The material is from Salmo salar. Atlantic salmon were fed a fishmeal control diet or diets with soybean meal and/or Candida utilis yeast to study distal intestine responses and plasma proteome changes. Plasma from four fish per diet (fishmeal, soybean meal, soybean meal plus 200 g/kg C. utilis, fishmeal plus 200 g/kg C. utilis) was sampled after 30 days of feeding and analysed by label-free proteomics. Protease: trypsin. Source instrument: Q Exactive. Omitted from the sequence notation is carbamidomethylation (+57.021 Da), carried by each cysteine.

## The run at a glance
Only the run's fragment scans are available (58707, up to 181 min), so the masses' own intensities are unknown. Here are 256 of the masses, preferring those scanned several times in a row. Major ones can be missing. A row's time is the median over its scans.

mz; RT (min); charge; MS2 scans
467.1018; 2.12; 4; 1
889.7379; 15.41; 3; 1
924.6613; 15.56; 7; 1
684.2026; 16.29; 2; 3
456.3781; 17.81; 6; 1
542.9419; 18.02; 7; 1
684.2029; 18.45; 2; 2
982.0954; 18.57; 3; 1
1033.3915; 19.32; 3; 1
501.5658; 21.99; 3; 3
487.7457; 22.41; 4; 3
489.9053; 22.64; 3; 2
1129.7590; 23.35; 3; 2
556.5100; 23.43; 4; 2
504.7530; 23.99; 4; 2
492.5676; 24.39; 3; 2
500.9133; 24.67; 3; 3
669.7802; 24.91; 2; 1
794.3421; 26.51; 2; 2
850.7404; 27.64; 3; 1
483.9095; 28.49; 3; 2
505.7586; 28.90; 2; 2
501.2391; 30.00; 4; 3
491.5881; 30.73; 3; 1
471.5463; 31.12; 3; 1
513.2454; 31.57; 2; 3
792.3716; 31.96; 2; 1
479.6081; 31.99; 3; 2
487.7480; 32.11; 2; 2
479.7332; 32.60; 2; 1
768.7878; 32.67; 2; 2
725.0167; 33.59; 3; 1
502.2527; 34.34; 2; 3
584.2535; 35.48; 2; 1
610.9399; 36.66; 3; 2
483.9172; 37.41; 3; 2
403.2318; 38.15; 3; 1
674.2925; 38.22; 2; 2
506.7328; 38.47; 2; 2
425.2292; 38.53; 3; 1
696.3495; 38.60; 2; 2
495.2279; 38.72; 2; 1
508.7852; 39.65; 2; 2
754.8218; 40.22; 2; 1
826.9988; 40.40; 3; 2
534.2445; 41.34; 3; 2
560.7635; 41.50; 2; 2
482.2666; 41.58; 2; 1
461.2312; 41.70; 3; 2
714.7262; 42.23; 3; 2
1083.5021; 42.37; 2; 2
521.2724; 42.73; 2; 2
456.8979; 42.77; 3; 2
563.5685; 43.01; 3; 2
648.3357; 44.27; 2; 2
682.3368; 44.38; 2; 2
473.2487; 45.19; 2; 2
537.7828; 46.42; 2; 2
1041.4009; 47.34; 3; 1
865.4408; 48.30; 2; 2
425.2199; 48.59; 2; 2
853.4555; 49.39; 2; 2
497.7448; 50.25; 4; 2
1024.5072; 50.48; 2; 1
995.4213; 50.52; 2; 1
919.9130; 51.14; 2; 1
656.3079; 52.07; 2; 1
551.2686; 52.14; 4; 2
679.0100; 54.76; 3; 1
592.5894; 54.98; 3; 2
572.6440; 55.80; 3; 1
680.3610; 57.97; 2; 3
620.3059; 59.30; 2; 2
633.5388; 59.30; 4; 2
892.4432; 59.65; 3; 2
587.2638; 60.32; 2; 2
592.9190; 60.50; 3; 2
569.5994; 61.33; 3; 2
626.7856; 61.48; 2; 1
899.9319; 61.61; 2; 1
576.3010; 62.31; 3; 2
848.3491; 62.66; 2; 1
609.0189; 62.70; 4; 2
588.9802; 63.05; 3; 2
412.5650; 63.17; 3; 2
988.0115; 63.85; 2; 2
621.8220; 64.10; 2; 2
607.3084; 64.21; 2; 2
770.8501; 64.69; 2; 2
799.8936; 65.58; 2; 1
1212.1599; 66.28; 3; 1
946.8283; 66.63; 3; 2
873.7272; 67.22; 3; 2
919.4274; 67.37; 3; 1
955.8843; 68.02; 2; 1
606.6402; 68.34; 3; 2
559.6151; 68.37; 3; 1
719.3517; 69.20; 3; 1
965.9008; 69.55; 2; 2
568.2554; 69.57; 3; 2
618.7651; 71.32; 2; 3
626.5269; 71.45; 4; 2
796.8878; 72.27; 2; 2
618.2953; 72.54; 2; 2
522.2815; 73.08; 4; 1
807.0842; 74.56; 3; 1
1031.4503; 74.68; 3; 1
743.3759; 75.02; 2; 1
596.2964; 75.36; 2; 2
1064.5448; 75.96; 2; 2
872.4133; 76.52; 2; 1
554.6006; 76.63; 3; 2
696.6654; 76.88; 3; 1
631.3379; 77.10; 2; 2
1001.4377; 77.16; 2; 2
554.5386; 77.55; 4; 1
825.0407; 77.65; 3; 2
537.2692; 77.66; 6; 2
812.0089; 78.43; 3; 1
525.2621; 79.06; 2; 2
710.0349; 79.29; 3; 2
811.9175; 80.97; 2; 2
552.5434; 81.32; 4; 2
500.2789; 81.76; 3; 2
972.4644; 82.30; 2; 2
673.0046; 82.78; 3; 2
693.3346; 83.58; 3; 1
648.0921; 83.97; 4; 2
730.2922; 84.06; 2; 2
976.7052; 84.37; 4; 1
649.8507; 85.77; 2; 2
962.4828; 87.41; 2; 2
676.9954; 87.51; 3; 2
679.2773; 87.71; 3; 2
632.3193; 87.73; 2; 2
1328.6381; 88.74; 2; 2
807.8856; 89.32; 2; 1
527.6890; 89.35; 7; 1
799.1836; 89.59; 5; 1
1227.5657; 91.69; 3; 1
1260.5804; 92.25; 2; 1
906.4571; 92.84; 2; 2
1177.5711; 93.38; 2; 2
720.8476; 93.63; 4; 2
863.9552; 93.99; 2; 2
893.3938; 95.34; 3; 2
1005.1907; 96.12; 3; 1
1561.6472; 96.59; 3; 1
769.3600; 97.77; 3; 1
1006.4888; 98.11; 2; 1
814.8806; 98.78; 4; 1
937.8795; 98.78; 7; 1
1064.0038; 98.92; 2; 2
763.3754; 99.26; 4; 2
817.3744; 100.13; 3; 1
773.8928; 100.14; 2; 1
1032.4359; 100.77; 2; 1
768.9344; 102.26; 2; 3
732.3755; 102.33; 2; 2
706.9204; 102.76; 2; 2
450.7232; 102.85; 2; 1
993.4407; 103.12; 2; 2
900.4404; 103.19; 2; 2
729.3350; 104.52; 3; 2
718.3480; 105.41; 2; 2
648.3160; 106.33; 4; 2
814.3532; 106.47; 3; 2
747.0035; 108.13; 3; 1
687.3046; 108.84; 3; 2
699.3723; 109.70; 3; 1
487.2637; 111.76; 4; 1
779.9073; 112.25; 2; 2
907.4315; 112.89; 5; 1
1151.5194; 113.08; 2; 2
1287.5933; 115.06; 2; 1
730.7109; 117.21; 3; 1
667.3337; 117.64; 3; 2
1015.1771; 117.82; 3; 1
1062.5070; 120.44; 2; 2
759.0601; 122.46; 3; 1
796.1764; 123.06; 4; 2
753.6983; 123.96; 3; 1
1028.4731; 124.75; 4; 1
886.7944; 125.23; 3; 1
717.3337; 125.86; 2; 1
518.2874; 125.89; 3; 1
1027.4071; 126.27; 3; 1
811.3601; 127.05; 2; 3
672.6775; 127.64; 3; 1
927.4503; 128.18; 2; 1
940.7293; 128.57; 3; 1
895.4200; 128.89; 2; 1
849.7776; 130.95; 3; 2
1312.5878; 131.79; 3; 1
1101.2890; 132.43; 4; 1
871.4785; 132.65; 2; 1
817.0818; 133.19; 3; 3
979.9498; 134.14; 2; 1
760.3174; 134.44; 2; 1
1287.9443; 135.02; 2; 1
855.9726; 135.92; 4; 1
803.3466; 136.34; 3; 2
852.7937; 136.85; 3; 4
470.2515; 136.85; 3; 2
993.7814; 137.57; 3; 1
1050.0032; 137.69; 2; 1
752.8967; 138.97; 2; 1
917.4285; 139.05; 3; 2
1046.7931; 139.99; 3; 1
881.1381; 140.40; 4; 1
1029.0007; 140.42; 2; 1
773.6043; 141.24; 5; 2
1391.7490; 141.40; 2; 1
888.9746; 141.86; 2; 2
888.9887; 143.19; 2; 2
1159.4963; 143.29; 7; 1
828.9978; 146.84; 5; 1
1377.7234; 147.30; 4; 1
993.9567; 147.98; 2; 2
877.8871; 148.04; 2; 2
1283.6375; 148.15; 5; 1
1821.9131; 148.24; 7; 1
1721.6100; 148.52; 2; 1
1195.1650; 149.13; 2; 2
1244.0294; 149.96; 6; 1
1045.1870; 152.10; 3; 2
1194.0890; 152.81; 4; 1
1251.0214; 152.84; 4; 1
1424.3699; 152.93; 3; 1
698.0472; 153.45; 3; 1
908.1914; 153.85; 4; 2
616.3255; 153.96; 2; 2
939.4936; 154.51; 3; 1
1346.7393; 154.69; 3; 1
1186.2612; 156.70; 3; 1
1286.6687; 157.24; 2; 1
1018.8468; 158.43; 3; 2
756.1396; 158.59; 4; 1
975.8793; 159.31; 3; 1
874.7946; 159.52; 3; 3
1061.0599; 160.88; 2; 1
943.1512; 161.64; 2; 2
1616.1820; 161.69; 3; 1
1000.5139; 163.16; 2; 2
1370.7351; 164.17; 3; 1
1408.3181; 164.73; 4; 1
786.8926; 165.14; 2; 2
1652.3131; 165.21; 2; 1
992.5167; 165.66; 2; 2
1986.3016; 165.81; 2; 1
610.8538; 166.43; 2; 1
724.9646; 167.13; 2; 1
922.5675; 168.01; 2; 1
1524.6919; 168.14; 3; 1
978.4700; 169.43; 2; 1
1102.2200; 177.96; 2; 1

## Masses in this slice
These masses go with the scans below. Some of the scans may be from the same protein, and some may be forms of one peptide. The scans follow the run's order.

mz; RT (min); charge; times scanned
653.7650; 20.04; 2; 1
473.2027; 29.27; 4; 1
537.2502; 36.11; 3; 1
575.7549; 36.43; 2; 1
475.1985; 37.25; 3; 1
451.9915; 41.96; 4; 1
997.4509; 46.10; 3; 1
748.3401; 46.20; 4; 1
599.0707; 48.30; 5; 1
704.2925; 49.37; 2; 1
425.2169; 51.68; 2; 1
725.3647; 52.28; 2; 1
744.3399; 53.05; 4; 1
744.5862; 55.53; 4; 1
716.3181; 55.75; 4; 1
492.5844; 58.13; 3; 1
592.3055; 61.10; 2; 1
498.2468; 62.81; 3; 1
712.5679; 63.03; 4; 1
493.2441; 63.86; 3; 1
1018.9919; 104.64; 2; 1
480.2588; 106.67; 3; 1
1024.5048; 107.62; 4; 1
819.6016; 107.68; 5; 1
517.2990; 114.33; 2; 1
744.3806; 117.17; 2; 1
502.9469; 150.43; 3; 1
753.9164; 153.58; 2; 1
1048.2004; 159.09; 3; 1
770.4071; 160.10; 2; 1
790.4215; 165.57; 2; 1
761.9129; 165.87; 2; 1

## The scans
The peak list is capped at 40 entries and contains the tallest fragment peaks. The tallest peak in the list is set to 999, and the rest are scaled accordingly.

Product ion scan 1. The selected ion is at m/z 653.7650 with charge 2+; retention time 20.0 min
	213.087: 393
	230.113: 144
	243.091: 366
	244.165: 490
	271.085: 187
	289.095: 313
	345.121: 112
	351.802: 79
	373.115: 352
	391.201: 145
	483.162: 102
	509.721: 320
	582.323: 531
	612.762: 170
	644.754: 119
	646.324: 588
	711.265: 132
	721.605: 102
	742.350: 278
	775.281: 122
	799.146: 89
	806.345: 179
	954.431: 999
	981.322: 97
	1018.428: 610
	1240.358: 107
Leading candidate: QCPDCPSAM[+15.9949]PK
P(correct): 0.99
Fragment ions: 213.09 is int(PD) | 244.17 is y2 | 271.09 is b2-H2O | 289.10 is b2 | 345.12 is int(CPS) | 373.12 is int(CPD) | 391.20 is y3 | 483.16 is b4-H2O | 509.72 is y9++ | 582.32 is y6-CH4SO | 644.75 is prec-H2O++ | 646.32 is y6 | 742.35 is y7-CH4SO | 806.35 is y7 | 954.43 is y9-CH4SO | 1018.43 is y9

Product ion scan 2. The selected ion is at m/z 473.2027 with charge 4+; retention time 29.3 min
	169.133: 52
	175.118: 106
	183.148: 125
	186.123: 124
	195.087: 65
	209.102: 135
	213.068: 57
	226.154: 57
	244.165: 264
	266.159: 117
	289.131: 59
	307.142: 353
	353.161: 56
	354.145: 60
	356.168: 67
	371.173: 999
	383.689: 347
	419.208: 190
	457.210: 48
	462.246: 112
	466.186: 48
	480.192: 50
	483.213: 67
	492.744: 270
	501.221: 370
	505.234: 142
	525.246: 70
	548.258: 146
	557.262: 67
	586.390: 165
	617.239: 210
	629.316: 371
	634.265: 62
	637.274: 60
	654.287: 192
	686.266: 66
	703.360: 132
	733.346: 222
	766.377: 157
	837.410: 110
Leading candidate: CPLMDCEFAHKGHCK
P(correct): 0.99
Fragment ions: 186.12 is int(KG) | 195.09 is int(GH) | 209.10 is int(AH) | 266.16 is int(HK) | 289.13 is y2-H2O | 307.14 is y2 | 353.16 is b3-H2O | 356.17 is int(FAH) | 371.17 is b3 | 383.69 is y6++ | 419.21 is y7++ | 457.21 is int(PLMD) | 483.21 is y4-H2O | 492.74 is y8++ | 501.22 is y4 | 548.26 is y9-H2O++ | 557.26 is y9++ | 617.24 is b5 | 629.32 is y5 | 637.27 is y10++ | 766.38 is y6 | 837.41 is y7

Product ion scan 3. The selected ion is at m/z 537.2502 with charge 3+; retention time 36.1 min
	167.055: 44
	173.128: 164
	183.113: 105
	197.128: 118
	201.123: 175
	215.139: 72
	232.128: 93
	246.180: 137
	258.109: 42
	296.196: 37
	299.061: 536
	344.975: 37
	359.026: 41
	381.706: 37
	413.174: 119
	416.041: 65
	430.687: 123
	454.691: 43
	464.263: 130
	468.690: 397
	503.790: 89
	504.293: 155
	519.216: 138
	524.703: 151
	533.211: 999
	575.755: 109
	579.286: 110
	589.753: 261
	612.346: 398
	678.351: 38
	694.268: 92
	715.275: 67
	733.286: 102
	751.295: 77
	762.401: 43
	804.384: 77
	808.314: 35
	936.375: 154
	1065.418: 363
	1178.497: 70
Leading candidate: GSHSHGMGGQEIVTVN
P(correct): 0.90
Fragment ions: 173.13 is int(VT-CO) | 183.11 is int(VT-H2O) | 201.12 is int(VT) | 232.13 is y2 | 258.11 is int(QE) | 468.69 is b10++ | 533.21 is b11++ | 589.75 is b12++ | 694.27 is b7 | 733.29 is b8-H2O | 751.30 is b8 | 808.31 is b9 | 936.38 is b10 | 1065.42 is b11 | 1178.50 is b12

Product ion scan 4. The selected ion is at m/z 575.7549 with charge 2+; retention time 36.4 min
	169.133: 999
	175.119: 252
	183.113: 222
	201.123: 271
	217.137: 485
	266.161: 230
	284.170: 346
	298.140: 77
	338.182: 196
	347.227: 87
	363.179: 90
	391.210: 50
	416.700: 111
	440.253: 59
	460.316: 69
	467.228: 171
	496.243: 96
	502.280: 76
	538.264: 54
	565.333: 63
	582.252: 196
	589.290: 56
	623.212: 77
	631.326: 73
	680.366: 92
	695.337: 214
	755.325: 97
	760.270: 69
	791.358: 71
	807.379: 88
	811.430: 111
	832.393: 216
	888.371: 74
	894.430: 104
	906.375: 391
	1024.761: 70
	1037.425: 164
Leading candidate: LMDCEFAHK
P(correct): 0.99
Fragment ions: 217.14 is a2 | 266.16 is y2-H2O | 284.17 is y2 | 338.18 is y3-NH3 | 502.28 is y4 | 631.33 is y5 | 791.36 is y6 | 888.37 is y7-H2O | 906.38 is y7 | 1037.43 is y8

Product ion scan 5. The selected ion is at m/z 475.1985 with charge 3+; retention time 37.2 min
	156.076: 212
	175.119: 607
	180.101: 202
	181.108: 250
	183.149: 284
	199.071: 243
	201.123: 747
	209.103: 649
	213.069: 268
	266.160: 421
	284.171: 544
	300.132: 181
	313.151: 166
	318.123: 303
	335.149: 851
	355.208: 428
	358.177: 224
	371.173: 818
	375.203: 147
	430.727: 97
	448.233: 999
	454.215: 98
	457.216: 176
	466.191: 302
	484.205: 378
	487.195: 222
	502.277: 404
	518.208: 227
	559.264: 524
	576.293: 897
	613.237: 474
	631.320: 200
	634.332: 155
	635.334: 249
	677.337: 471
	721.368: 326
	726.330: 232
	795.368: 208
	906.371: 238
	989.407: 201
Against scan 4, this peptide measures about 273.08 Da heavier. The peaks in common include that scan's y2, y4, y5 and y7.
Leading candidate: CPLM[+15.9949]DCEFAHK
P(correct): 0.99
Fragment ions: 266.16 is y2-H2O | 284.17 is y2 | 355.21 is y3 | 371.17 is b3 | 502.28 is y4 | 518.21 is b4 | 631.32 is y5 | 906.37 is y7 | 989.41 is y8-CH4SO

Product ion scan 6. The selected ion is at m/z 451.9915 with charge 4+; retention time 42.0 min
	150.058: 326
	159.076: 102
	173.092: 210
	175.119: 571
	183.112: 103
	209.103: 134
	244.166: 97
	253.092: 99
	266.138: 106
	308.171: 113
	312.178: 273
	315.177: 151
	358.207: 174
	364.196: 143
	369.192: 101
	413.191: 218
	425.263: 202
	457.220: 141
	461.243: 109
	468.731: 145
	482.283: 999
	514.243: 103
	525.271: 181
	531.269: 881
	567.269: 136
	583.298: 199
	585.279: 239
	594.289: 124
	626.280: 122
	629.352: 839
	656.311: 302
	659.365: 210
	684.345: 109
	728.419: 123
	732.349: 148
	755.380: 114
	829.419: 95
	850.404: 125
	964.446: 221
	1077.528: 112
Leading candidate: INKDRTEGYVFGLHR
P(correct): 0.99
Fragment ions: 175.12 is y1 | 308.17 is int(GLH) | 312.18 is y2 | 315.18 is y5++ | 425.26 is y3 | 482.28 is y4 | 629.35 is y5 | 1077.53 is b9

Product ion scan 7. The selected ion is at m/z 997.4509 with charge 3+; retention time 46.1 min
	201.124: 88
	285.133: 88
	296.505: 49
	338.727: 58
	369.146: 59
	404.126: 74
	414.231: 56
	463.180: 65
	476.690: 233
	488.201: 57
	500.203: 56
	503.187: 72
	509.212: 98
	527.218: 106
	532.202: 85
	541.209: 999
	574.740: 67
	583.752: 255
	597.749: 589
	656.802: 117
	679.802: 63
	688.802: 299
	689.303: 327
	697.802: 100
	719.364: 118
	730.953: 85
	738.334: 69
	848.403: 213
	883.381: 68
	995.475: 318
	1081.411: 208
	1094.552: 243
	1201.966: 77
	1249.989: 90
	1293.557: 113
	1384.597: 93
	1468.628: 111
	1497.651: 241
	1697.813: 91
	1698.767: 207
Leading candidate: GSHSHGM[+15.9949]GGQEIVTVNCEVFENENSKK
P(correct): 0.90
Fragment ions: 201.12 is int(VT) | 369.15 is b4 | 414.23 is int(VTVN) | 476.69 is b10++ | 488.20 is b5-H2O | 503.19 is int(VNCE) | 532.20 is b11-H2O++ | 541.21 is b11++ | 597.75 is b12++ | 688.80 is b14-H2O++ | 689.30 is b14-NH3++ | 697.80 is b14++ | 719.36 is y6 | 738.33 is b15-H2O++ | 848.40 is y7 | 995.48 is y8 | 1081.41 is b11 | 1094.55 is y9 | 1293.56 is b13 | 1497.65 is y12 | 1697.81 is y14

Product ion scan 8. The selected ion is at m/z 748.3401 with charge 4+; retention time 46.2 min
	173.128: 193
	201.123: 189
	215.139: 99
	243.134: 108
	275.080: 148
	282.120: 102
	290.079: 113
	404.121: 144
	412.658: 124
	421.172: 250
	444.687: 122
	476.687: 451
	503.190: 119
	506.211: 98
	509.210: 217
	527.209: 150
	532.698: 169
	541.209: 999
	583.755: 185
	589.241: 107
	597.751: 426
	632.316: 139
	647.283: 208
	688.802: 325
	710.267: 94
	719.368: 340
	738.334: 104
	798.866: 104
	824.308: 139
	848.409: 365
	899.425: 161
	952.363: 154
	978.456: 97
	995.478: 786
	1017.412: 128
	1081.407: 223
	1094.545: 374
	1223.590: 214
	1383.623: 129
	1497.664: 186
The same neutral mass as scan 7, at another charge and at about the same time. Shared peaks include that scan's b11, b11++, b12++, y6, y7, y8, y9 and y12.
Leading candidate: GSHSHGM[+15.9949]GGQEIVTVNCEVFENENSKK
P(correct): 0.99
Fragment ions: 173.13 is int(VT-CO) | 201.12 is int(VT) | 215.14 is int(EI-CO) | 243.13 is int(EI) | 275.08 is int(NC) | 282.12 is b3 | 290.08 is int(CE) | 404.12 is int(NCE) | 412.66 is b9++ | 476.69 is b10++ | 503.19 is int(VNCE) | 506.21 is b5 | 532.70 is b11-NH3++ | 541.21 is b11++ | 589.24 is b12-NH3++ | 597.75 is b12++ | 647.28 is b13++ | 688.80 is b14-H2O++ | 710.27 is b7 | 719.37 is y6 | 738.33 is b15-H2O++ | 798.87 is y13++ | 824.31 is b9 | 848.41 is y7 | 952.36 is b10 | 995.48 is y8 | 1017.41 is b11-CH4SO | 1081.41 is b11 | 1094.55 is y9 | 1223.59 is y10 | 1383.62 is y11 | 1497.66 is y12

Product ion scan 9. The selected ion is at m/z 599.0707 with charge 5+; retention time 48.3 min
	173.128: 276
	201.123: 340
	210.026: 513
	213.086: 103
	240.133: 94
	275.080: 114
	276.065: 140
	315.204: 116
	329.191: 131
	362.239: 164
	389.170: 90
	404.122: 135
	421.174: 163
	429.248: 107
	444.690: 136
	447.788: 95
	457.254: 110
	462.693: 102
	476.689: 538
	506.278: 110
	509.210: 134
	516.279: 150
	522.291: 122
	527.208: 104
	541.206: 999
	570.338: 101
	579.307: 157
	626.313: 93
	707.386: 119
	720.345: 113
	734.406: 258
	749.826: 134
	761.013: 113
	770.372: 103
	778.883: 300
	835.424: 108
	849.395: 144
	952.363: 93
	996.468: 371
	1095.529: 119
Compared with scan 8, this peptide measures about 0.99 Da heavier. Recurring here: that scan's b10, b10++ and b11++. Shifted by that mass: scan 8's y6 to 720.35, y7 to 849.40, y8 to 996.47, y9 to 1095.53.
Leading candidate: GSHSHGM[+15.9949]GGQEIVTVNCEVFENEN[+0.9840]SKK
P(correct): 0.70
Competing matches: GSHSHGM[+15.9949]GGQEIVTVNCEVFEN[+0.9840]ENSKK 0.15; none of these 0.15
Too few site-determining ions to place the modification firmly.
Fragment ions (top candidate): 362.24 is y3 | 404.12 is int(NCE) | 476.69 is b10++ | 541.21 is b11++ | 720.35 is y6 | 749.83 is y12++ | 849.40 is y7 | 952.36 is b10 | 996.47 is y8 | 1095.53 is y9

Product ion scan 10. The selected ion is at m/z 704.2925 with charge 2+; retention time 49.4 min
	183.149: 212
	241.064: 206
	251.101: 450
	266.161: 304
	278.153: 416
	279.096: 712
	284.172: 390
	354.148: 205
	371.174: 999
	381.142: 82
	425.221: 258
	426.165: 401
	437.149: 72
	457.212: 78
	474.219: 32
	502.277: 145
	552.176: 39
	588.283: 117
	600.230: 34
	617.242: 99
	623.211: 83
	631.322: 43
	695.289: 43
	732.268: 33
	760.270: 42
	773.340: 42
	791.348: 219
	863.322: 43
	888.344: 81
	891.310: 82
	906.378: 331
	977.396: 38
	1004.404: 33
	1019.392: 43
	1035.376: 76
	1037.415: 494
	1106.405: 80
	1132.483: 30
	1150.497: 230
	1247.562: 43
Against scan 5, the neutral mass is about 16.00 Da lighter. The peaks in common include scan 5's b3, y2, y4, y5 and y7.
Leading candidate: CPLMDCEFAHK
P(correct): 0.90
Fragment ions: 266.16 is y2-H2O | 284.17 is y2 | 371.17 is b3 | 437.15 is int(CEF) | 457.21 is int(PLMD) | 502.28 is y4 | 552.18 is int(DCEF) | 617.24 is b5 | 631.32 is y5 | 695.29 is prec-H2O++ | 773.34 is y6-H2O | 791.35 is y6 | 906.38 is y7 | 1035.38 is b8-H2O | 1037.42 is y8 | 1106.41 is b9-H2O | 1132.48 is y9-H2O | 1150.50 is y9 | 1247.56 is y10

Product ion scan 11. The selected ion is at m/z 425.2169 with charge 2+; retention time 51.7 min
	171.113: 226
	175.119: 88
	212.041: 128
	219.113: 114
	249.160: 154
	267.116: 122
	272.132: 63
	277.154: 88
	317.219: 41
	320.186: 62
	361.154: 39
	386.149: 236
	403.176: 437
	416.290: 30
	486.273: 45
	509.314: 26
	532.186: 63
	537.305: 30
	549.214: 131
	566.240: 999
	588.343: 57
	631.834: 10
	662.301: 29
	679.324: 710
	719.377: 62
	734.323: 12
Leading candidate: AVIYMN[-17.0265]R
P(correct): 0.75
Competing matches: none of these 0.25
Fragment ions: 171.11 is b2 | 175.12 is y1 | 249.16 is int(IY-CO) | 272.13 is y2 | 277.15 is int(IY) | 386.15 is y3-NH3 | 403.18 is y3 | 549.21 is y4-NH3 | 566.24 is y4 | 662.30 is y5-NH3 | 679.32 is y5

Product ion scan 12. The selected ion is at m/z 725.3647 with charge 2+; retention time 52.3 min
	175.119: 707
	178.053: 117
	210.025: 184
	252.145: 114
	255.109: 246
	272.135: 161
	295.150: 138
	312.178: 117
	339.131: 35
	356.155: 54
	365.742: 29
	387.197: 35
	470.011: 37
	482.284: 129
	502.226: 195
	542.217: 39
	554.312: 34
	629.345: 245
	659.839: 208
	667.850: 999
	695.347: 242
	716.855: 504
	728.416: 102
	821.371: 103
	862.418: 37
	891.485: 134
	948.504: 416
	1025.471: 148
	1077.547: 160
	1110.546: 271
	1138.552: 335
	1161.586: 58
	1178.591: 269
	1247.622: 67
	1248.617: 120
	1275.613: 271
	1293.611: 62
Compared with scan 6, this peptide measures about 355.22 Da lighter. The peaks in common include that scan's y1, y2, y4 and y5.
Leading candidate: DRTEGYVFGLHR
P(correct): 0.99
Fragment ions: 175.12 is y1 | 255.11 is b2-NH3 | 272.14 is b2 | 295.15 is y2-NH3 | 312.18 is y2 | 356.16 is b3-NH3 | 387.20 is int(RTE) | 482.28 is y4 | 502.23 is b4 | 542.22 is b5-NH3 | 629.35 is y5 | 667.85 is y11++ | 716.86 is prec-NH3++ | 728.42 is y6 | 821.37 is b7 | 891.49 is y7 | 948.50 is y8 | 1025.47 is b9 | 1077.55 is y9 | 1138.55 is b10 | 1178.59 is y10 | 1247.62 is a11 | 1275.61 is b11

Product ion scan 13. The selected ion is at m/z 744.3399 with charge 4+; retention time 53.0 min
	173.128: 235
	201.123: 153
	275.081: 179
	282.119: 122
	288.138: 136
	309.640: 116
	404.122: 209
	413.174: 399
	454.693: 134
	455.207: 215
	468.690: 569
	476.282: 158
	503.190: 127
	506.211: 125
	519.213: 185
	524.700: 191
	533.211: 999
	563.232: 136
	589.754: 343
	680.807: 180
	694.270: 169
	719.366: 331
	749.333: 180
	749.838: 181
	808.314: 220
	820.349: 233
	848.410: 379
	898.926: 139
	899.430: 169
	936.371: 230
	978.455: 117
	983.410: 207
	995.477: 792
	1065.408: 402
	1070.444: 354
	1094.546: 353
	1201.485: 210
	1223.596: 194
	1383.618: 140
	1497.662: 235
Compared with scan 7, the neutral mass is about 16.00 Da lighter. Recurring here: scan 7's y6, y7, y8, y9 and y12. Moved by the same mass, divided by the ion's charge: that scan's b10++ to 468.69, b11 to 1065.41, b11++ to 533.21, b12++ to 589.75.
Leading candidate: GSHSHGMGGQEIVTVNCEVFENENSKK
P(correct): 0.99
Fragment ions: 173.13 is int(VT-CO) | 201.12 is int(VT) | 275.08 is int(NC) | 282.12 is b3 | 404.12 is int(NCE) | 468.69 is b10++ | 476.28 is y4 | 503.19 is int(VNCE) | 506.21 is b5 | 524.70 is b11-NH3++ | 533.21 is b11++ | 563.23 is b6 | 589.75 is b12++ | 680.81 is b14-H2O++ | 694.27 is b7 | 719.37 is y6 | 749.33 is y12++ | 749.84 is y12++ isotope | 808.31 is b9 | 848.41 is y7 | 898.93 is y15++ | 899.43 is y15++ isotope | 936.37 is b10 | 978.46 is y8-NH3 | 995.48 is y8 | 1065.41 is b11 | 1094.55 is y9 | 1223.60 is y10 | 1383.62 is y11 | 1497.66 is y12

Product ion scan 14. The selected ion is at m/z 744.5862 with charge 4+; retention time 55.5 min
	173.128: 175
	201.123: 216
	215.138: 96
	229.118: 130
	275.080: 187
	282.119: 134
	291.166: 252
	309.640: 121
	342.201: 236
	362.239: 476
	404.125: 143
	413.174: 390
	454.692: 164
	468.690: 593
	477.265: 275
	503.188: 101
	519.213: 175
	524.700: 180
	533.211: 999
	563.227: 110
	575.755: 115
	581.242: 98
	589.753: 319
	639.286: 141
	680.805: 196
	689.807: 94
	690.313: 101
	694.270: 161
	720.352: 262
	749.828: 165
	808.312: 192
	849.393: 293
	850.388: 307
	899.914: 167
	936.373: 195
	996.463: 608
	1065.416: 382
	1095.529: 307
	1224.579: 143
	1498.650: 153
Against scan 13, the neutral mass is about 0.99 Da heavier. The peaks in common include scan 13's b6, b7, b9, b10, b10++, b11, b11++ and b12++. Moved by the same mass: scan 13's y4 to 477.27, y6 to 720.35, y7 to 849.39, y8 to 996.46, y9 to 1095.53.
Leading candidate: GSHSHGMGGQEIVTVNCEVFENEN[+0.9840]SKK
P(correct): 0.90
Fragment ions: 173.13 is int(VT-CO) | 201.12 is int(VT) | 229.12 is int(EV) | 275.08 is int(NC) | 282.12 is b3 | 342.20 is int(EIV) | 362.24 is y3 | 404.13 is int(NCE) | 468.69 is b10++ | 477.27 is y4 | 503.19 is int(VNCE) | 524.70 is b11-NH3++ | 533.21 is b11++ | 563.23 is b6 | 581.24 is b12-NH3++ | 589.75 is b12++ | 639.29 is b13++ | 680.81 is b14-H2O++ | 689.81 is b14++ | 690.31 is b14++ isotope | 694.27 is b7 | 720.35 is y6 | 749.83 is y12++ | 808.31 is b9 | 849.39 is y7 | 936.37 is b10 | 996.46 is y8 | 1065.42 is b11 | 1095.53 is y9 | 1224.58 is y10 | 1498.65 is y12

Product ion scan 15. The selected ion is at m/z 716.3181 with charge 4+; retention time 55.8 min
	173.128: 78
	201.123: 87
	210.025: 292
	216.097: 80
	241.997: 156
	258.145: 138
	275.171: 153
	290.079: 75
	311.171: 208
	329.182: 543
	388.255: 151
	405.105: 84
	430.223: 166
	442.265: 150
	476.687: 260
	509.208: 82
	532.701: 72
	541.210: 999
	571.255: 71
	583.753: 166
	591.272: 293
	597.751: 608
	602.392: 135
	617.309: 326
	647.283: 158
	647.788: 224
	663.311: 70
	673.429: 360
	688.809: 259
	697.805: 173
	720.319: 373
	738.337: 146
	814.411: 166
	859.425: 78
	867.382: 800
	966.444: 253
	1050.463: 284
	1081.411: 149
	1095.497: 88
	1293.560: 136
Relative to scan 7, the neutral mass is about 128.09 Da lighter. Shared peaks include scan 7's b10++, b11, b11++, b12++, b13 and b14++. Moved by the same mass: that scan's y6 to 591.27 (y5 here), y7 to 720.32 (y6 here), y8 to 867.38 (y7 here), y9 to 966.44 (y8 here).
Leading candidate: GSHSHGM[+15.9949]GGQEIVTVNCEVFENENSK
P(correct): 0.90
Fragment ions: 173.13 is int(VT-CO) | 201.12 is int(VT) | 290.08 is int(CE) | 476.69 is b10++ | 532.70 is b11-NH3++ | 541.21 is b11++ | 591.27 is y5 | 597.75 is b12++ | 647.28 is b13++ | 647.79 is b13++ isotope | 688.81 is b14-H2O++ | 697.81 is b14++ | 720.32 is y6 | 738.34 is b15-H2O++ | 867.38 is y7 | 966.44 is y8 | 1081.41 is b11 | 1095.50 is y9 | 1293.56 is b13

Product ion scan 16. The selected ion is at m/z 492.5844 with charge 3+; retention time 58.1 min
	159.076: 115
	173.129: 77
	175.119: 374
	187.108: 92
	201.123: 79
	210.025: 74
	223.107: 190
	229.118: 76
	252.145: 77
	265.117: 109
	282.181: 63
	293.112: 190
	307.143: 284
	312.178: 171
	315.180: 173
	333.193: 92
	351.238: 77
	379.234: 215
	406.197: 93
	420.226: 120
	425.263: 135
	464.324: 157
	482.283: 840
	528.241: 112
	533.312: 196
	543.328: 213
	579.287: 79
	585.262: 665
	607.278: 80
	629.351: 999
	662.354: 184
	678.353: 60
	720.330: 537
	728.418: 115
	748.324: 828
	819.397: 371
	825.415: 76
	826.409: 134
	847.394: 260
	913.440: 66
Compared with scan 12, this peptide measures about 26.02 Da heavier. Recurring here: scan 12's y1, y2, y4, y5 and y6. Moved by the same mass: scan 12's b4 to 528.24, b7 to 847.39.
Leading candidate: [+26.0157]-DRTEGYVFGLHR
P(correct): 0.60
Competing matches: none of these 0.40
Fragment ions: 175.12 is y1 | 312.18 is y2 | 315.18 is y5++ | 425.26 is y3 | 482.28 is y4 | 528.24 is b4 | 585.26 is b5 | 629.35 is y5 | 720.33 is a6 | 728.42 is y6 | 748.32 is b6 | 819.40 is a7 | 847.39 is b7

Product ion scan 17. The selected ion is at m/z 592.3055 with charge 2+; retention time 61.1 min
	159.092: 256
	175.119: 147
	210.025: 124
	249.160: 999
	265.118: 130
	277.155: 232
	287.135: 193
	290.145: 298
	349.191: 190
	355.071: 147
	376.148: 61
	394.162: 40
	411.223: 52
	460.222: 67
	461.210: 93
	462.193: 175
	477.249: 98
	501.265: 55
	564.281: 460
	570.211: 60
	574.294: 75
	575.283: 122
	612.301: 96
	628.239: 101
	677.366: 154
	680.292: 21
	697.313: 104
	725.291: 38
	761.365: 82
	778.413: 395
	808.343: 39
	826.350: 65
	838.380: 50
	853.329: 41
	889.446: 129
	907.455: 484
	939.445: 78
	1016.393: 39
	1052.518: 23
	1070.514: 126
Leading candidate: LYETISQAMK
P(correct): 0.99
Fragment ions: 249.16 is a2 | 277.16 is b2 | 287.14 is int(SQA) | 349.19 is y3 | 376.15 is int(YET-H2O) | 394.16 is int(YET) | 460.22 is y4-NH3 | 477.25 is y4 | 564.28 is y5 | 677.37 is y6 | 778.41 is y7 | 907.46 is y8 | 1052.52 is y9-H2O | 1070.51 is y9

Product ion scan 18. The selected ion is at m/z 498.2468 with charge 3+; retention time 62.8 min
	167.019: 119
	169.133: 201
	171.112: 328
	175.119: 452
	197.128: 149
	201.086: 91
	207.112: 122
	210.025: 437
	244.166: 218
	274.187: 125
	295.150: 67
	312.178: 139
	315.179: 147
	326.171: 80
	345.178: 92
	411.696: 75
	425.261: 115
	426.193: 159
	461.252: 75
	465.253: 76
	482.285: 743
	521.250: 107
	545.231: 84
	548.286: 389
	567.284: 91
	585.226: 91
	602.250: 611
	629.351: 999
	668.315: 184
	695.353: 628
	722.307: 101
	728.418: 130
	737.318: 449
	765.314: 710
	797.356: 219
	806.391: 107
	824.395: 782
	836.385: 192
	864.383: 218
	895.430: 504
Against scan 12, the neutral mass is about 43.00 Da heavier. The peaks in common include that scan's y1, y2, y4, y5 and y6. Moved by the same mass: scan 12's b4 to 545.23, b7 to 864.38.
Leading candidate: [+43.0058]-DRTEGYVFGLHR
P(correct): 0.60
Competing matches: none of these 0.40
Fragment ions: 171.11 is int(GL) | 175.12 is y1 | 295.15 is y2-NH3 | 312.18 is y2 | 315.18 is y5++ | 425.26 is y3 | 465.25 is y4-NH3 | 482.29 is y4 | 545.23 is b4 | 585.23 is b5-NH3 | 602.25 is b5 | 629.35 is y5 | 728.42 is y6 | 737.32 is a6 | 765.31 is b6 | 836.39 is a7 | 864.38 is b7

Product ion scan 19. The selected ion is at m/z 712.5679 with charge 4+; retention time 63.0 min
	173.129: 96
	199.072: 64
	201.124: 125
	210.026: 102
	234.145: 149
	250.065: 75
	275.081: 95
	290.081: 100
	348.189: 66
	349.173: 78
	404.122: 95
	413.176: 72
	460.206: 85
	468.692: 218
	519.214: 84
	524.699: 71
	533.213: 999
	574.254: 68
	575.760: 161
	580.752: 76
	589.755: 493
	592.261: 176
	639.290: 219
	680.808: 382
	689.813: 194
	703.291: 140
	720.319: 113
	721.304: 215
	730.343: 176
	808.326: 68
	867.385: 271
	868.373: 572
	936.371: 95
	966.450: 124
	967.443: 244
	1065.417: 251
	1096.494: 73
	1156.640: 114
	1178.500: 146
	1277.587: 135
Against scan 14, the neutral mass is about 128.07 Da lighter. The peaks in common include that scan's b9, b10, b10++, b11, b11++, b12++, b13++ and b14++. Shifted by that mass: scan 14's y7 to 721.30 (y6 here), y8 to 868.37 (y7 here), y9 to 967.44 (y8 here), y10 to 1096.49 (y9 here).
Leading candidate: GSHSHGMGGQEIVTVNCEVFENEN[+0.9840]SK
P(correct): 0.50
Competing matches: GSHSHGMGGQEIVTVNCEVFEN[+0.9840]ENSK 0.30; GSHSHGMGGQEIVTVNCEVFENENSK isolated at M+1 0.05
Fragment ions (top candidate): 173.13 is int(VT-CO) | 201.12 is int(VT) | 234.15 is y2 | 275.08 is int(NC) | 290.08 is int(CE) | 349.17 is y3 | 404.12 is int(NCE) | 460.21 is b14+++ | 468.69 is b10++ | 524.70 is b11-NH3++ | 533.21 is b11++ | 574.25 is y5-H2O | 580.75 is b12-H2O++ | 589.76 is b12++ | 592.26 is y5 | 639.29 is b13++ | 680.81 is b14-H2O++ | 689.81 is b14++ | 703.29 is y6-H2O | 721.30 is y6 | 730.34 is b15-H2O++ | 808.33 is b9 | 867.39 is b17-H2O++ | 868.37 is y7 | 936.37 is b10 | 967.44 is y8 | 1065.42 is b11 | 1096.49 is y9 | 1178.50 is b12 | 1277.59 is b13

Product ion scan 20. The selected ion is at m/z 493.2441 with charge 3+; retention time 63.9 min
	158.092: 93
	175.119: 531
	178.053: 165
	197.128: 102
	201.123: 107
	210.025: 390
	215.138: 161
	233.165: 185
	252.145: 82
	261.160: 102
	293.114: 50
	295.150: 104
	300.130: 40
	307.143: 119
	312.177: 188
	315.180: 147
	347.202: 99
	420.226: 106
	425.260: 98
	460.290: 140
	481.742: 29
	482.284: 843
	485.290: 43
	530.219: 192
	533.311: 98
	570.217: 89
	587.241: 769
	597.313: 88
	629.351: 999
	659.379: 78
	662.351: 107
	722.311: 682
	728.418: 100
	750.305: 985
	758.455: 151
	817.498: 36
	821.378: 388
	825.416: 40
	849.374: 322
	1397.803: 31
Relative to scan 12, the neutral mass is about 28.00 Da heavier. Shared peaks include scan 12's y1, y2, y4, y5 and y6. Shifted by that mass: that scan's b2 to 300.13, b4 to 530.22, b7 to 849.37.
Leading candidate: [+27.9949]-DRTEGYVFGLHR
P(correct): 0.80
Competing matches: none of these 0.20
Fragment ions: 158.09 is y1-NH3 | 175.12 is y1 | 295.15 is y2-NH3 | 300.13 is b2 | 312.18 is y2 | 315.18 is y5++ | 425.26 is y3 | 482.28 is y4 | 530.22 is b4 | 570.22 is b5-NH3 | 587.24 is b5 | 629.35 is y5 | 722.31 is a6 | 728.42 is y6 | 750.31 is b6 | 821.38 is a7 | 849.37 is b7

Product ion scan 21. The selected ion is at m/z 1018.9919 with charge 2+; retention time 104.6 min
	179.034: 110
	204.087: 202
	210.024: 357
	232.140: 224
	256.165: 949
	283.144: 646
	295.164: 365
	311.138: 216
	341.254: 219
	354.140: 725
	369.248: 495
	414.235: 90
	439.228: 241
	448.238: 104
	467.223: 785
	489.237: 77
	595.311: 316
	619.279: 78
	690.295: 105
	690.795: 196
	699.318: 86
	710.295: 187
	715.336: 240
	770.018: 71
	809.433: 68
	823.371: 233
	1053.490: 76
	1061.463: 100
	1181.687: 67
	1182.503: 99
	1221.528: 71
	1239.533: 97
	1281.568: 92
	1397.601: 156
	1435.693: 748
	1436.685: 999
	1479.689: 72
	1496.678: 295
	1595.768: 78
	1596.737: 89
Leading candidate: LSNVNQMEHGETGVVFYL
P(correct): 0.85
Competing matches: none of these 0.15
Fragment ions: 295.16 is y2 | 414.24 is b4 | 690.30 is b13-H2O++ | 690.80 is b13-NH3++ | 699.32 is b13++ | 1053.49 is b9 | 1221.53 is b11-H2O | 1239.53 is b11 | 1397.60 is b13 | 1496.68 is b14 | 1595.77 is b15

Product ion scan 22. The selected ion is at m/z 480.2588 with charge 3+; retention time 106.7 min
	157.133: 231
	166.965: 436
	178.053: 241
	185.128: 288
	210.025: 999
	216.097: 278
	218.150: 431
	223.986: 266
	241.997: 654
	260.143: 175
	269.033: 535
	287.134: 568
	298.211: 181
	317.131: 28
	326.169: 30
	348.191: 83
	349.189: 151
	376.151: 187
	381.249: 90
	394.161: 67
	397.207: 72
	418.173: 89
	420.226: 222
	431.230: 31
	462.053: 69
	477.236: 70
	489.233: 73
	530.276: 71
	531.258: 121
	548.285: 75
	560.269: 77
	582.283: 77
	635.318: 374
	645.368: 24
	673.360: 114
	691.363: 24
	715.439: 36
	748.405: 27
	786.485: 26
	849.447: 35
Leading candidate: LALYETISQAMKA
P(correct): 0.99
Fragment ions: 157.13 is a2 | 185.13 is b2 | 218.15 is y2 | 287.13 is int(SQA) | 298.21 is b3 | 348.19 is int(ALY) | 349.19 is y3 | 376.15 is int(YET-H2O) | 394.16 is int(YET) | 418.17 is int(SQAM) | 420.23 is y4 | 477.24 is int(ALYE) | 531.26 is y5-NH3 | 548.29 is y5 | 635.32 is y6 | 673.36 is b6-H2O | 691.36 is b6 | 748.41 is y7 | 849.45 is y8

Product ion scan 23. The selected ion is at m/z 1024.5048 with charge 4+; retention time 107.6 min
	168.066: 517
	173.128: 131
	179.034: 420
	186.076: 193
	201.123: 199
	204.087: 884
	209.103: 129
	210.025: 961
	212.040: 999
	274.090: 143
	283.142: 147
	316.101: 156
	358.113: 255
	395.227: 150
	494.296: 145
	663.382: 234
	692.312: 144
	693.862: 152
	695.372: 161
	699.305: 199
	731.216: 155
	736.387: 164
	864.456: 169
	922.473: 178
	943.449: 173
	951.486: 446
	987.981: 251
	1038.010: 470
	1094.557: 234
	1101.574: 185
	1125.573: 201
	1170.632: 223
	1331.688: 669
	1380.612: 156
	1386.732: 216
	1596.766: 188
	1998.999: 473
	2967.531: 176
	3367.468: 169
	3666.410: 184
Leading candidate: LSNVNQMEHGETGVVFYLTMDVLETDCHVVSKKNAK isolated at M+2
P(correct): 0.60
Competing matches: none of these 0.40
Fragment ions: 173.13 is a2 | 201.12 is b2 | 693.86 is y12++ | 699.31 is b13++ | 864.46 is y15++ | 1038.01 is y18++ | 1094.56 is y19++ | 1170.63 is y10 | 1386.73 is y12

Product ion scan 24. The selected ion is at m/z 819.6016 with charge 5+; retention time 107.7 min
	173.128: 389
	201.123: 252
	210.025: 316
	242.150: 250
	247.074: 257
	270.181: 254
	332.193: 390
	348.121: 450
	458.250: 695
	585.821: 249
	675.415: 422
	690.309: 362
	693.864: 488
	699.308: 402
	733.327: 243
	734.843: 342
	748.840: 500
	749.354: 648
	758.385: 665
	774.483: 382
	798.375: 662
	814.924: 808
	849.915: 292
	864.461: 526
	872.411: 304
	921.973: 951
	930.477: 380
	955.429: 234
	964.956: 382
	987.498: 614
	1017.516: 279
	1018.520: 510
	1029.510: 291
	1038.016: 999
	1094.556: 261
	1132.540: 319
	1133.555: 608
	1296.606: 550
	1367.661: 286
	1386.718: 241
Leading candidate: LSNVNQMEHGETGVVFYLTMDVLETDCHVVSKKNAK isolated at M+1
P(correct): 0.90
Fragment ions: 173.13 is a2 | 201.12 is b2 | 247.07 is int(MD) | 332.19 is y3 | 348.12 is int(TMD) | 585.82 is y10++ | 675.42 is y6 | 690.31 is b13-H2O++ | 693.86 is y12++ | 699.31 is b13++ | 748.84 is b14++ | 758.39 is y13++ | 774.48 is y7 | 798.38 is b15++ | 814.92 is y14++ | 864.46 is y15++ | 921.97 is y16++ | 987.50 is y17++ | 1029.51 is y18-NH3++ | 1038.02 is y18++ | 1094.56 is y19++ | 1386.72 is y12

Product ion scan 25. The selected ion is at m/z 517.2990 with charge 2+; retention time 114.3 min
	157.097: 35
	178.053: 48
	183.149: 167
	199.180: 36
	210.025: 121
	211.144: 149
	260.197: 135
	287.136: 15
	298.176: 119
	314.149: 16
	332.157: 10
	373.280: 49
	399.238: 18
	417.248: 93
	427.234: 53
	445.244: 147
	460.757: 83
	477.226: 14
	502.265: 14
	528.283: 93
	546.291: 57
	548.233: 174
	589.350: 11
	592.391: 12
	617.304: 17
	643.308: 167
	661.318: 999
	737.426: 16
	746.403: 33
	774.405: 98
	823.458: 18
Leading candidate: not identified

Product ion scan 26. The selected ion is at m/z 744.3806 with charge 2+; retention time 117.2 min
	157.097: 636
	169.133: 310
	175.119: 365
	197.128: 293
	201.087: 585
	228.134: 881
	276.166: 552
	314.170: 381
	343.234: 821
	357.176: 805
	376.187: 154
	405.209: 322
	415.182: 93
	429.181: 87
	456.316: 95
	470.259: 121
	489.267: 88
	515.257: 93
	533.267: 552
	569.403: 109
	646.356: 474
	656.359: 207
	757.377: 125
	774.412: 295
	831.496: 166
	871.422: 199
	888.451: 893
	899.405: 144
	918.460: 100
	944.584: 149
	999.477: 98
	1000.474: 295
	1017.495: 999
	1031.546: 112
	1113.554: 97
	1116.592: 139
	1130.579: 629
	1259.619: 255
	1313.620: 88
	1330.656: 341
Leading candidate: GVAEGTGGPISEKER isolated at M+1
P(correct): 0.75
Competing matches: none of these 0.25
Fragment ions: 157.10 is b2 | 175.12 is y1 | 228.13 is b3 | 357.18 is b4 | 1113.55 is y11-NH3 | 1130.58 is y11 | 1259.62 is y12 | 1313.62 is y13-NH3 | 1330.66 is y13

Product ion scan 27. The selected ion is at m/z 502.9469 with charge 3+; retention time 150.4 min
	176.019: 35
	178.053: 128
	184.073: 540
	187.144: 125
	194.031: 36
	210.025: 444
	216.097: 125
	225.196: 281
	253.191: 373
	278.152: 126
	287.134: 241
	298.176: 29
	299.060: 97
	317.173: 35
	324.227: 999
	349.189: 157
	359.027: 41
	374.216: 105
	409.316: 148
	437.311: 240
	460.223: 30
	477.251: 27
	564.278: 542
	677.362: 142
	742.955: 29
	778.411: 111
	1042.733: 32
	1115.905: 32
Compared with scan 17, this peptide measures about 323.22 Da heavier. Recurring here: scan 17's y3, y4, y5, y6 and y7.
Leading candidate: [+26.0157]-LLALYETISQAMK
P(correct): 0.90
Fragment ions: 216.10 is int(SQ) | 225.20 is a2 | 253.19 is b2 | 278.15 is y2 | 287.13 is int(SQA) | 324.23 is b3 | 349.19 is y3 | 409.32 is a4 | 437.31 is b4 | 460.22 is y4-NH3 | 477.25 is y4 | 564.28 is y5 | 677.36 is y6 | 778.41 is y7

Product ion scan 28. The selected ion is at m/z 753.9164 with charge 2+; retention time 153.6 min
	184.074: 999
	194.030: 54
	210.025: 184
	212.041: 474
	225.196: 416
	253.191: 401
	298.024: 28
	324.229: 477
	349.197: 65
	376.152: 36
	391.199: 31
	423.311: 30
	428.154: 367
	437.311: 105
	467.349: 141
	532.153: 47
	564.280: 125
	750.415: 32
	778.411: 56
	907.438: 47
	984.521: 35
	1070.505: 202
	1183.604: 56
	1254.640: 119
The same neutral mass as scan 27, in a different charge state, but 3 min later. The peaks in common include scan 27's b2, b3, b4, y5 and y7.
Leading candidate: [+26.0157]-LLALYETISQAMK
P(correct): 0.85
Competing matches: none of these 0.15
Fragment ions: 225.20 is a2 | 253.19 is b2 | 324.23 is b3 | 437.31 is b4 | 564.28 is y5 | 778.41 is y7 | 1070.51 is y9 | 1183.60 is y10 | 1254.64 is y11

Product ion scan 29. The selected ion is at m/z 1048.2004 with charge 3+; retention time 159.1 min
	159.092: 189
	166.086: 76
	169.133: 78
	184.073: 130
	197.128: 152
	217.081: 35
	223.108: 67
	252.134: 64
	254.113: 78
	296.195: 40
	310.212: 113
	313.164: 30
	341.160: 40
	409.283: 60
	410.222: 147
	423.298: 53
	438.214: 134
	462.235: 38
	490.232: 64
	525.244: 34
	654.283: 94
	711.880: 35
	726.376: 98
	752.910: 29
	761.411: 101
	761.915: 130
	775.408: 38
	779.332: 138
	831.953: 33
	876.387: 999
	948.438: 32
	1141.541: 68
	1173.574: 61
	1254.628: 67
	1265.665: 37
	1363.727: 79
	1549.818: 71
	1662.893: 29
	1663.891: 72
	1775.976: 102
Leading candidate: MVDSFGPPGPPGIPEIDNVSRNAVTIFWK isolated at M+2
P(correct): 0.60
Competing matches: none of these 0.40
Fragment ions: 159.09 is immonium W | 775.41 is y13++ | 831.95 is y14++ | 1549.82 is y13 | 1662.89 is y14 | 1663.89 is y14 isotope

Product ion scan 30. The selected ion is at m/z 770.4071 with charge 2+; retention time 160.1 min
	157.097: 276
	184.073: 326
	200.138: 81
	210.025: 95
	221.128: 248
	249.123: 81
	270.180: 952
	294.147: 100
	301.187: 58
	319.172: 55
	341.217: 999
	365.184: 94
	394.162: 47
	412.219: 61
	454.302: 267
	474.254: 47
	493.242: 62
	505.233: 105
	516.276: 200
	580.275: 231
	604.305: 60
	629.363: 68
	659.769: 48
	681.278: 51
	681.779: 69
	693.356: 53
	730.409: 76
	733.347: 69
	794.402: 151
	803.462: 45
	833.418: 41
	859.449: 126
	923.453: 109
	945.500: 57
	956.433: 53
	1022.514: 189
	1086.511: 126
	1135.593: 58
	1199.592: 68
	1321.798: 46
Leading candidate: [+43.0058]-LLALYETISQAM[+15.9949]K
P(correct): 0.90
Fragment ions: 157.10 is b1 | 270.18 is b2 | 294.15 is y2 | 301.19 is y3-CH4SO | 341.22 is b3 | 365.18 is y3 | 394.16 is int(YET) | 454.30 is b4 | 493.24 is y4 | 516.28 is y5-CH4SO | 580.28 is y5 | 629.36 is y6-CH4SO | 693.36 is y6 | 730.41 is y7-CH4SO | 794.40 is y7 | 859.45 is y8-CH4SO | 923.45 is y8 | 1022.51 is y9-CH4SO | 1086.51 is y9 | 1135.59 is y10-CH4SO | 1199.59 is y10

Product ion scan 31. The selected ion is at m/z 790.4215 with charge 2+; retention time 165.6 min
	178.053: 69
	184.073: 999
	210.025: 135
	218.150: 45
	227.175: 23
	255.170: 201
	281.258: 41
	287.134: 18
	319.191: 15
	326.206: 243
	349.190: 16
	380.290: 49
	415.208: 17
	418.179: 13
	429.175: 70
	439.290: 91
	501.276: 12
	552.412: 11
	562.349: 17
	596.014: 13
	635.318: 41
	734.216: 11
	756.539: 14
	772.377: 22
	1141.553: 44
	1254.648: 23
Leading candidate: [+27.9949]-LLALYETISQAMKA
P(correct): 0.40
Competing matches: none of these 0.60
Fragment ions: 218.15 is y2 | 227.18 is a2 | 255.17 is b2 | 287.13 is int(SQA) | 326.21 is b3 | 349.19 is y3 | 439.29 is b4 | 635.32 is y6 | 1141.55 is y10 | 1254.65 is y11

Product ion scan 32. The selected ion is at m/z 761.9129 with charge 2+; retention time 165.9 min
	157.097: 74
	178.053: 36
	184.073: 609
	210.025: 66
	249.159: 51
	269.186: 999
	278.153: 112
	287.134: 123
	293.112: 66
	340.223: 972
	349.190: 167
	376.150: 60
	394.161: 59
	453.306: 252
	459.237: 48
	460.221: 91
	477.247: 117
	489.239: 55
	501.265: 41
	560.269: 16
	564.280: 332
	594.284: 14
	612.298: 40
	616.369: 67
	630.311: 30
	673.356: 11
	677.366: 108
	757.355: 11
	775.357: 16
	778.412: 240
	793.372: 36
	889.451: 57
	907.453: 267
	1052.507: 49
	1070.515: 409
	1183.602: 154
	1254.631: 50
Relative to scan 27, the neutral mass is about 15.99 Da heavier. Shared peaks include that scan's y2, y3, y4, y5, y6 and y7. Shifted by that mass: that scan's b2 to 269.19, b3 to 340.22, b4 to 453.31.
Leading candidate: [+42.0106]-LLALYETISQAMK
P(correct): 0.90
Fragment ions: 269.19 is b2 | 278.15 is y2 | 287.13 is int(SQA) | 293.11 is int(YE) | 340.22 is b3 | 349.19 is y3 | 376.15 is int(YET-H2O) | 394.16 is int(YET) | 453.31 is b4 | 459.24 is y4-H2O | 460.22 is y4-NH3 | 477.25 is y4 | 564.28 is y5 | 616.37 is b5 | 677.37 is y6 | 778.41 is y7 | 889.45 is y8-H2O | 907.45 is y8 | 1052.51 is y9-H2O | 1070.52 is y9 | 1183.60 is y10 | 1254.63 is y11

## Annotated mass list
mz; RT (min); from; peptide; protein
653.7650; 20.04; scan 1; QCPDCPSAM[+15.9949]PK; fetub
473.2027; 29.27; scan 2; CPLMDCEFAHKGHCK; fetub
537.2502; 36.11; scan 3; GSHSHGMGGQEIVTVN; fetub
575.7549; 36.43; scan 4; LMDCEFAHK; fetub
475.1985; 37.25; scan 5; CPLM[+15.9949]DCEFAHK; fetub
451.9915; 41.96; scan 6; INKDRTEGYVFGLHR; fetub
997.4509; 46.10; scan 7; GSHSHGM[+15.9949]GGQEIVTVNCEVFENENSKK; fetub
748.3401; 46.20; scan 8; GSHSHGM[+15.9949]GGQEIVTVNCEVFENENSKK; fetub
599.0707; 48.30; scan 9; GSHSHGM[+15.9949]GGQEIVTVNCEVFENEN[+0.9840]SKK (site uncertain); fetub
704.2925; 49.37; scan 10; CPLMDCEFAHK; fetub
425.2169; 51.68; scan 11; AVIYMN[-17.0265]R (uncertain); fetub, if the peptide is right
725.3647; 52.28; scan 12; DRTEGYVFGLHR; fetub
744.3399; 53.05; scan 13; GSHSHGMGGQEIVTVNCEVFENENSKK; fetub
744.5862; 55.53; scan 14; GSHSHGMGGQEIVTVNCEVFENEN[+0.9840]SKK; fetub
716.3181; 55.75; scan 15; GSHSHGM[+15.9949]GGQEIVTVNCEVFENENSK; fetub
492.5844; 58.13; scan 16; [+26.0157]-DRTEGYVFGLHR (uncertain); fetub, if the peptide is right
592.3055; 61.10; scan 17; LYETISQAMK; Apolipoprotein A-I isoform X1 (A0A1S3NQ06)
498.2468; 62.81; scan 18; [+43.0058]-DRTEGYVFGLHR (uncertain); fetub, if the peptide is right
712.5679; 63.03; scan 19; GSHSHGMGGQEIVTVNCEVFENEN[+0.9840]SK (modification uncertain); fetub
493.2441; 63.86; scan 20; [+27.9949]-DRTEGYVFGLHR (uncertain); fetub, if the peptide is right
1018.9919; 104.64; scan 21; LSNVNQMEHGETGVVFYL; fetub
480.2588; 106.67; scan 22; LALYETISQAMKA; Apolipoprotein A-I isoform X1 (A0A1S3NQ06)
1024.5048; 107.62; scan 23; LSNVNQMEHGETGVVFYLTMDVLETDCHVVSKKNAK isolated at M+2 (uncertain); fetub, if the peptide is right
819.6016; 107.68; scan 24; LSNVNQMEHGETGVVFYLTMDVLETDCHVVSKKNAK isolated at M+1; fetub
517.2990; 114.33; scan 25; unlabelled; -
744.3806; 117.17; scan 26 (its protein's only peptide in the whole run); GVAEGTGGPISEKER isolated at M+1 (uncertain); usp20, if the peptide is right (rests on one peptide)
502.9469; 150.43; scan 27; [+26.0157]-LLALYETISQAMK; Apolipoprotein A-I isoform X1 (A0A1S3NQ06)
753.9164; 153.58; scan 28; [+26.0157]-LLALYETISQAMK; Apolipoprotein A-I isoform X1 (A0A1S3NQ06)
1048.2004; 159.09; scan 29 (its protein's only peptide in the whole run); MVDSFGPPGPPGIPEIDNVSRNAVTIFWK isolated at M+2 (uncertain); ttn.2, if the peptide is right (rests on one peptide)
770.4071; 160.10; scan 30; [+43.0058]-LLALYETISQAM[+15.9949]K; Apolipoprotein A-I isoform X1 (A0A1S3NQ06)
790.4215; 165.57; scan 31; [+27.9949]-LLALYETISQAMKA (only a guess); Apolipoprotein A-I isoform X1 (A0A1S3NQ06), if the peptide is right
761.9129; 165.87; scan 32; [+42.0106]-LLALYETISQAMK; Apolipoprotein A-I isoform X1 (A0A1S3NQ06)

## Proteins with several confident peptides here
- Scans 1, 2, 3, 4, 5, 6, 7, 8, 9, 10, 12, 13, 14, 15, 19, 21 and 24: 11 peptides of Fetuin B (fetub, A0A1S3KK24). These scans cover residues 45-95, 144-154 and 221-262 of its 515 residues. Scans 11, 16, 18, 20 and 23 may belong here too.
- Scans 17, 22, 27, 28, 30 and 32: 3 peptides of Apolipoprotein A-I isoform X1 (LOC100136573, A0A1S3NQ06). These scans cover residues 249-262 of its 262 residues. Scan 31 may belong here too.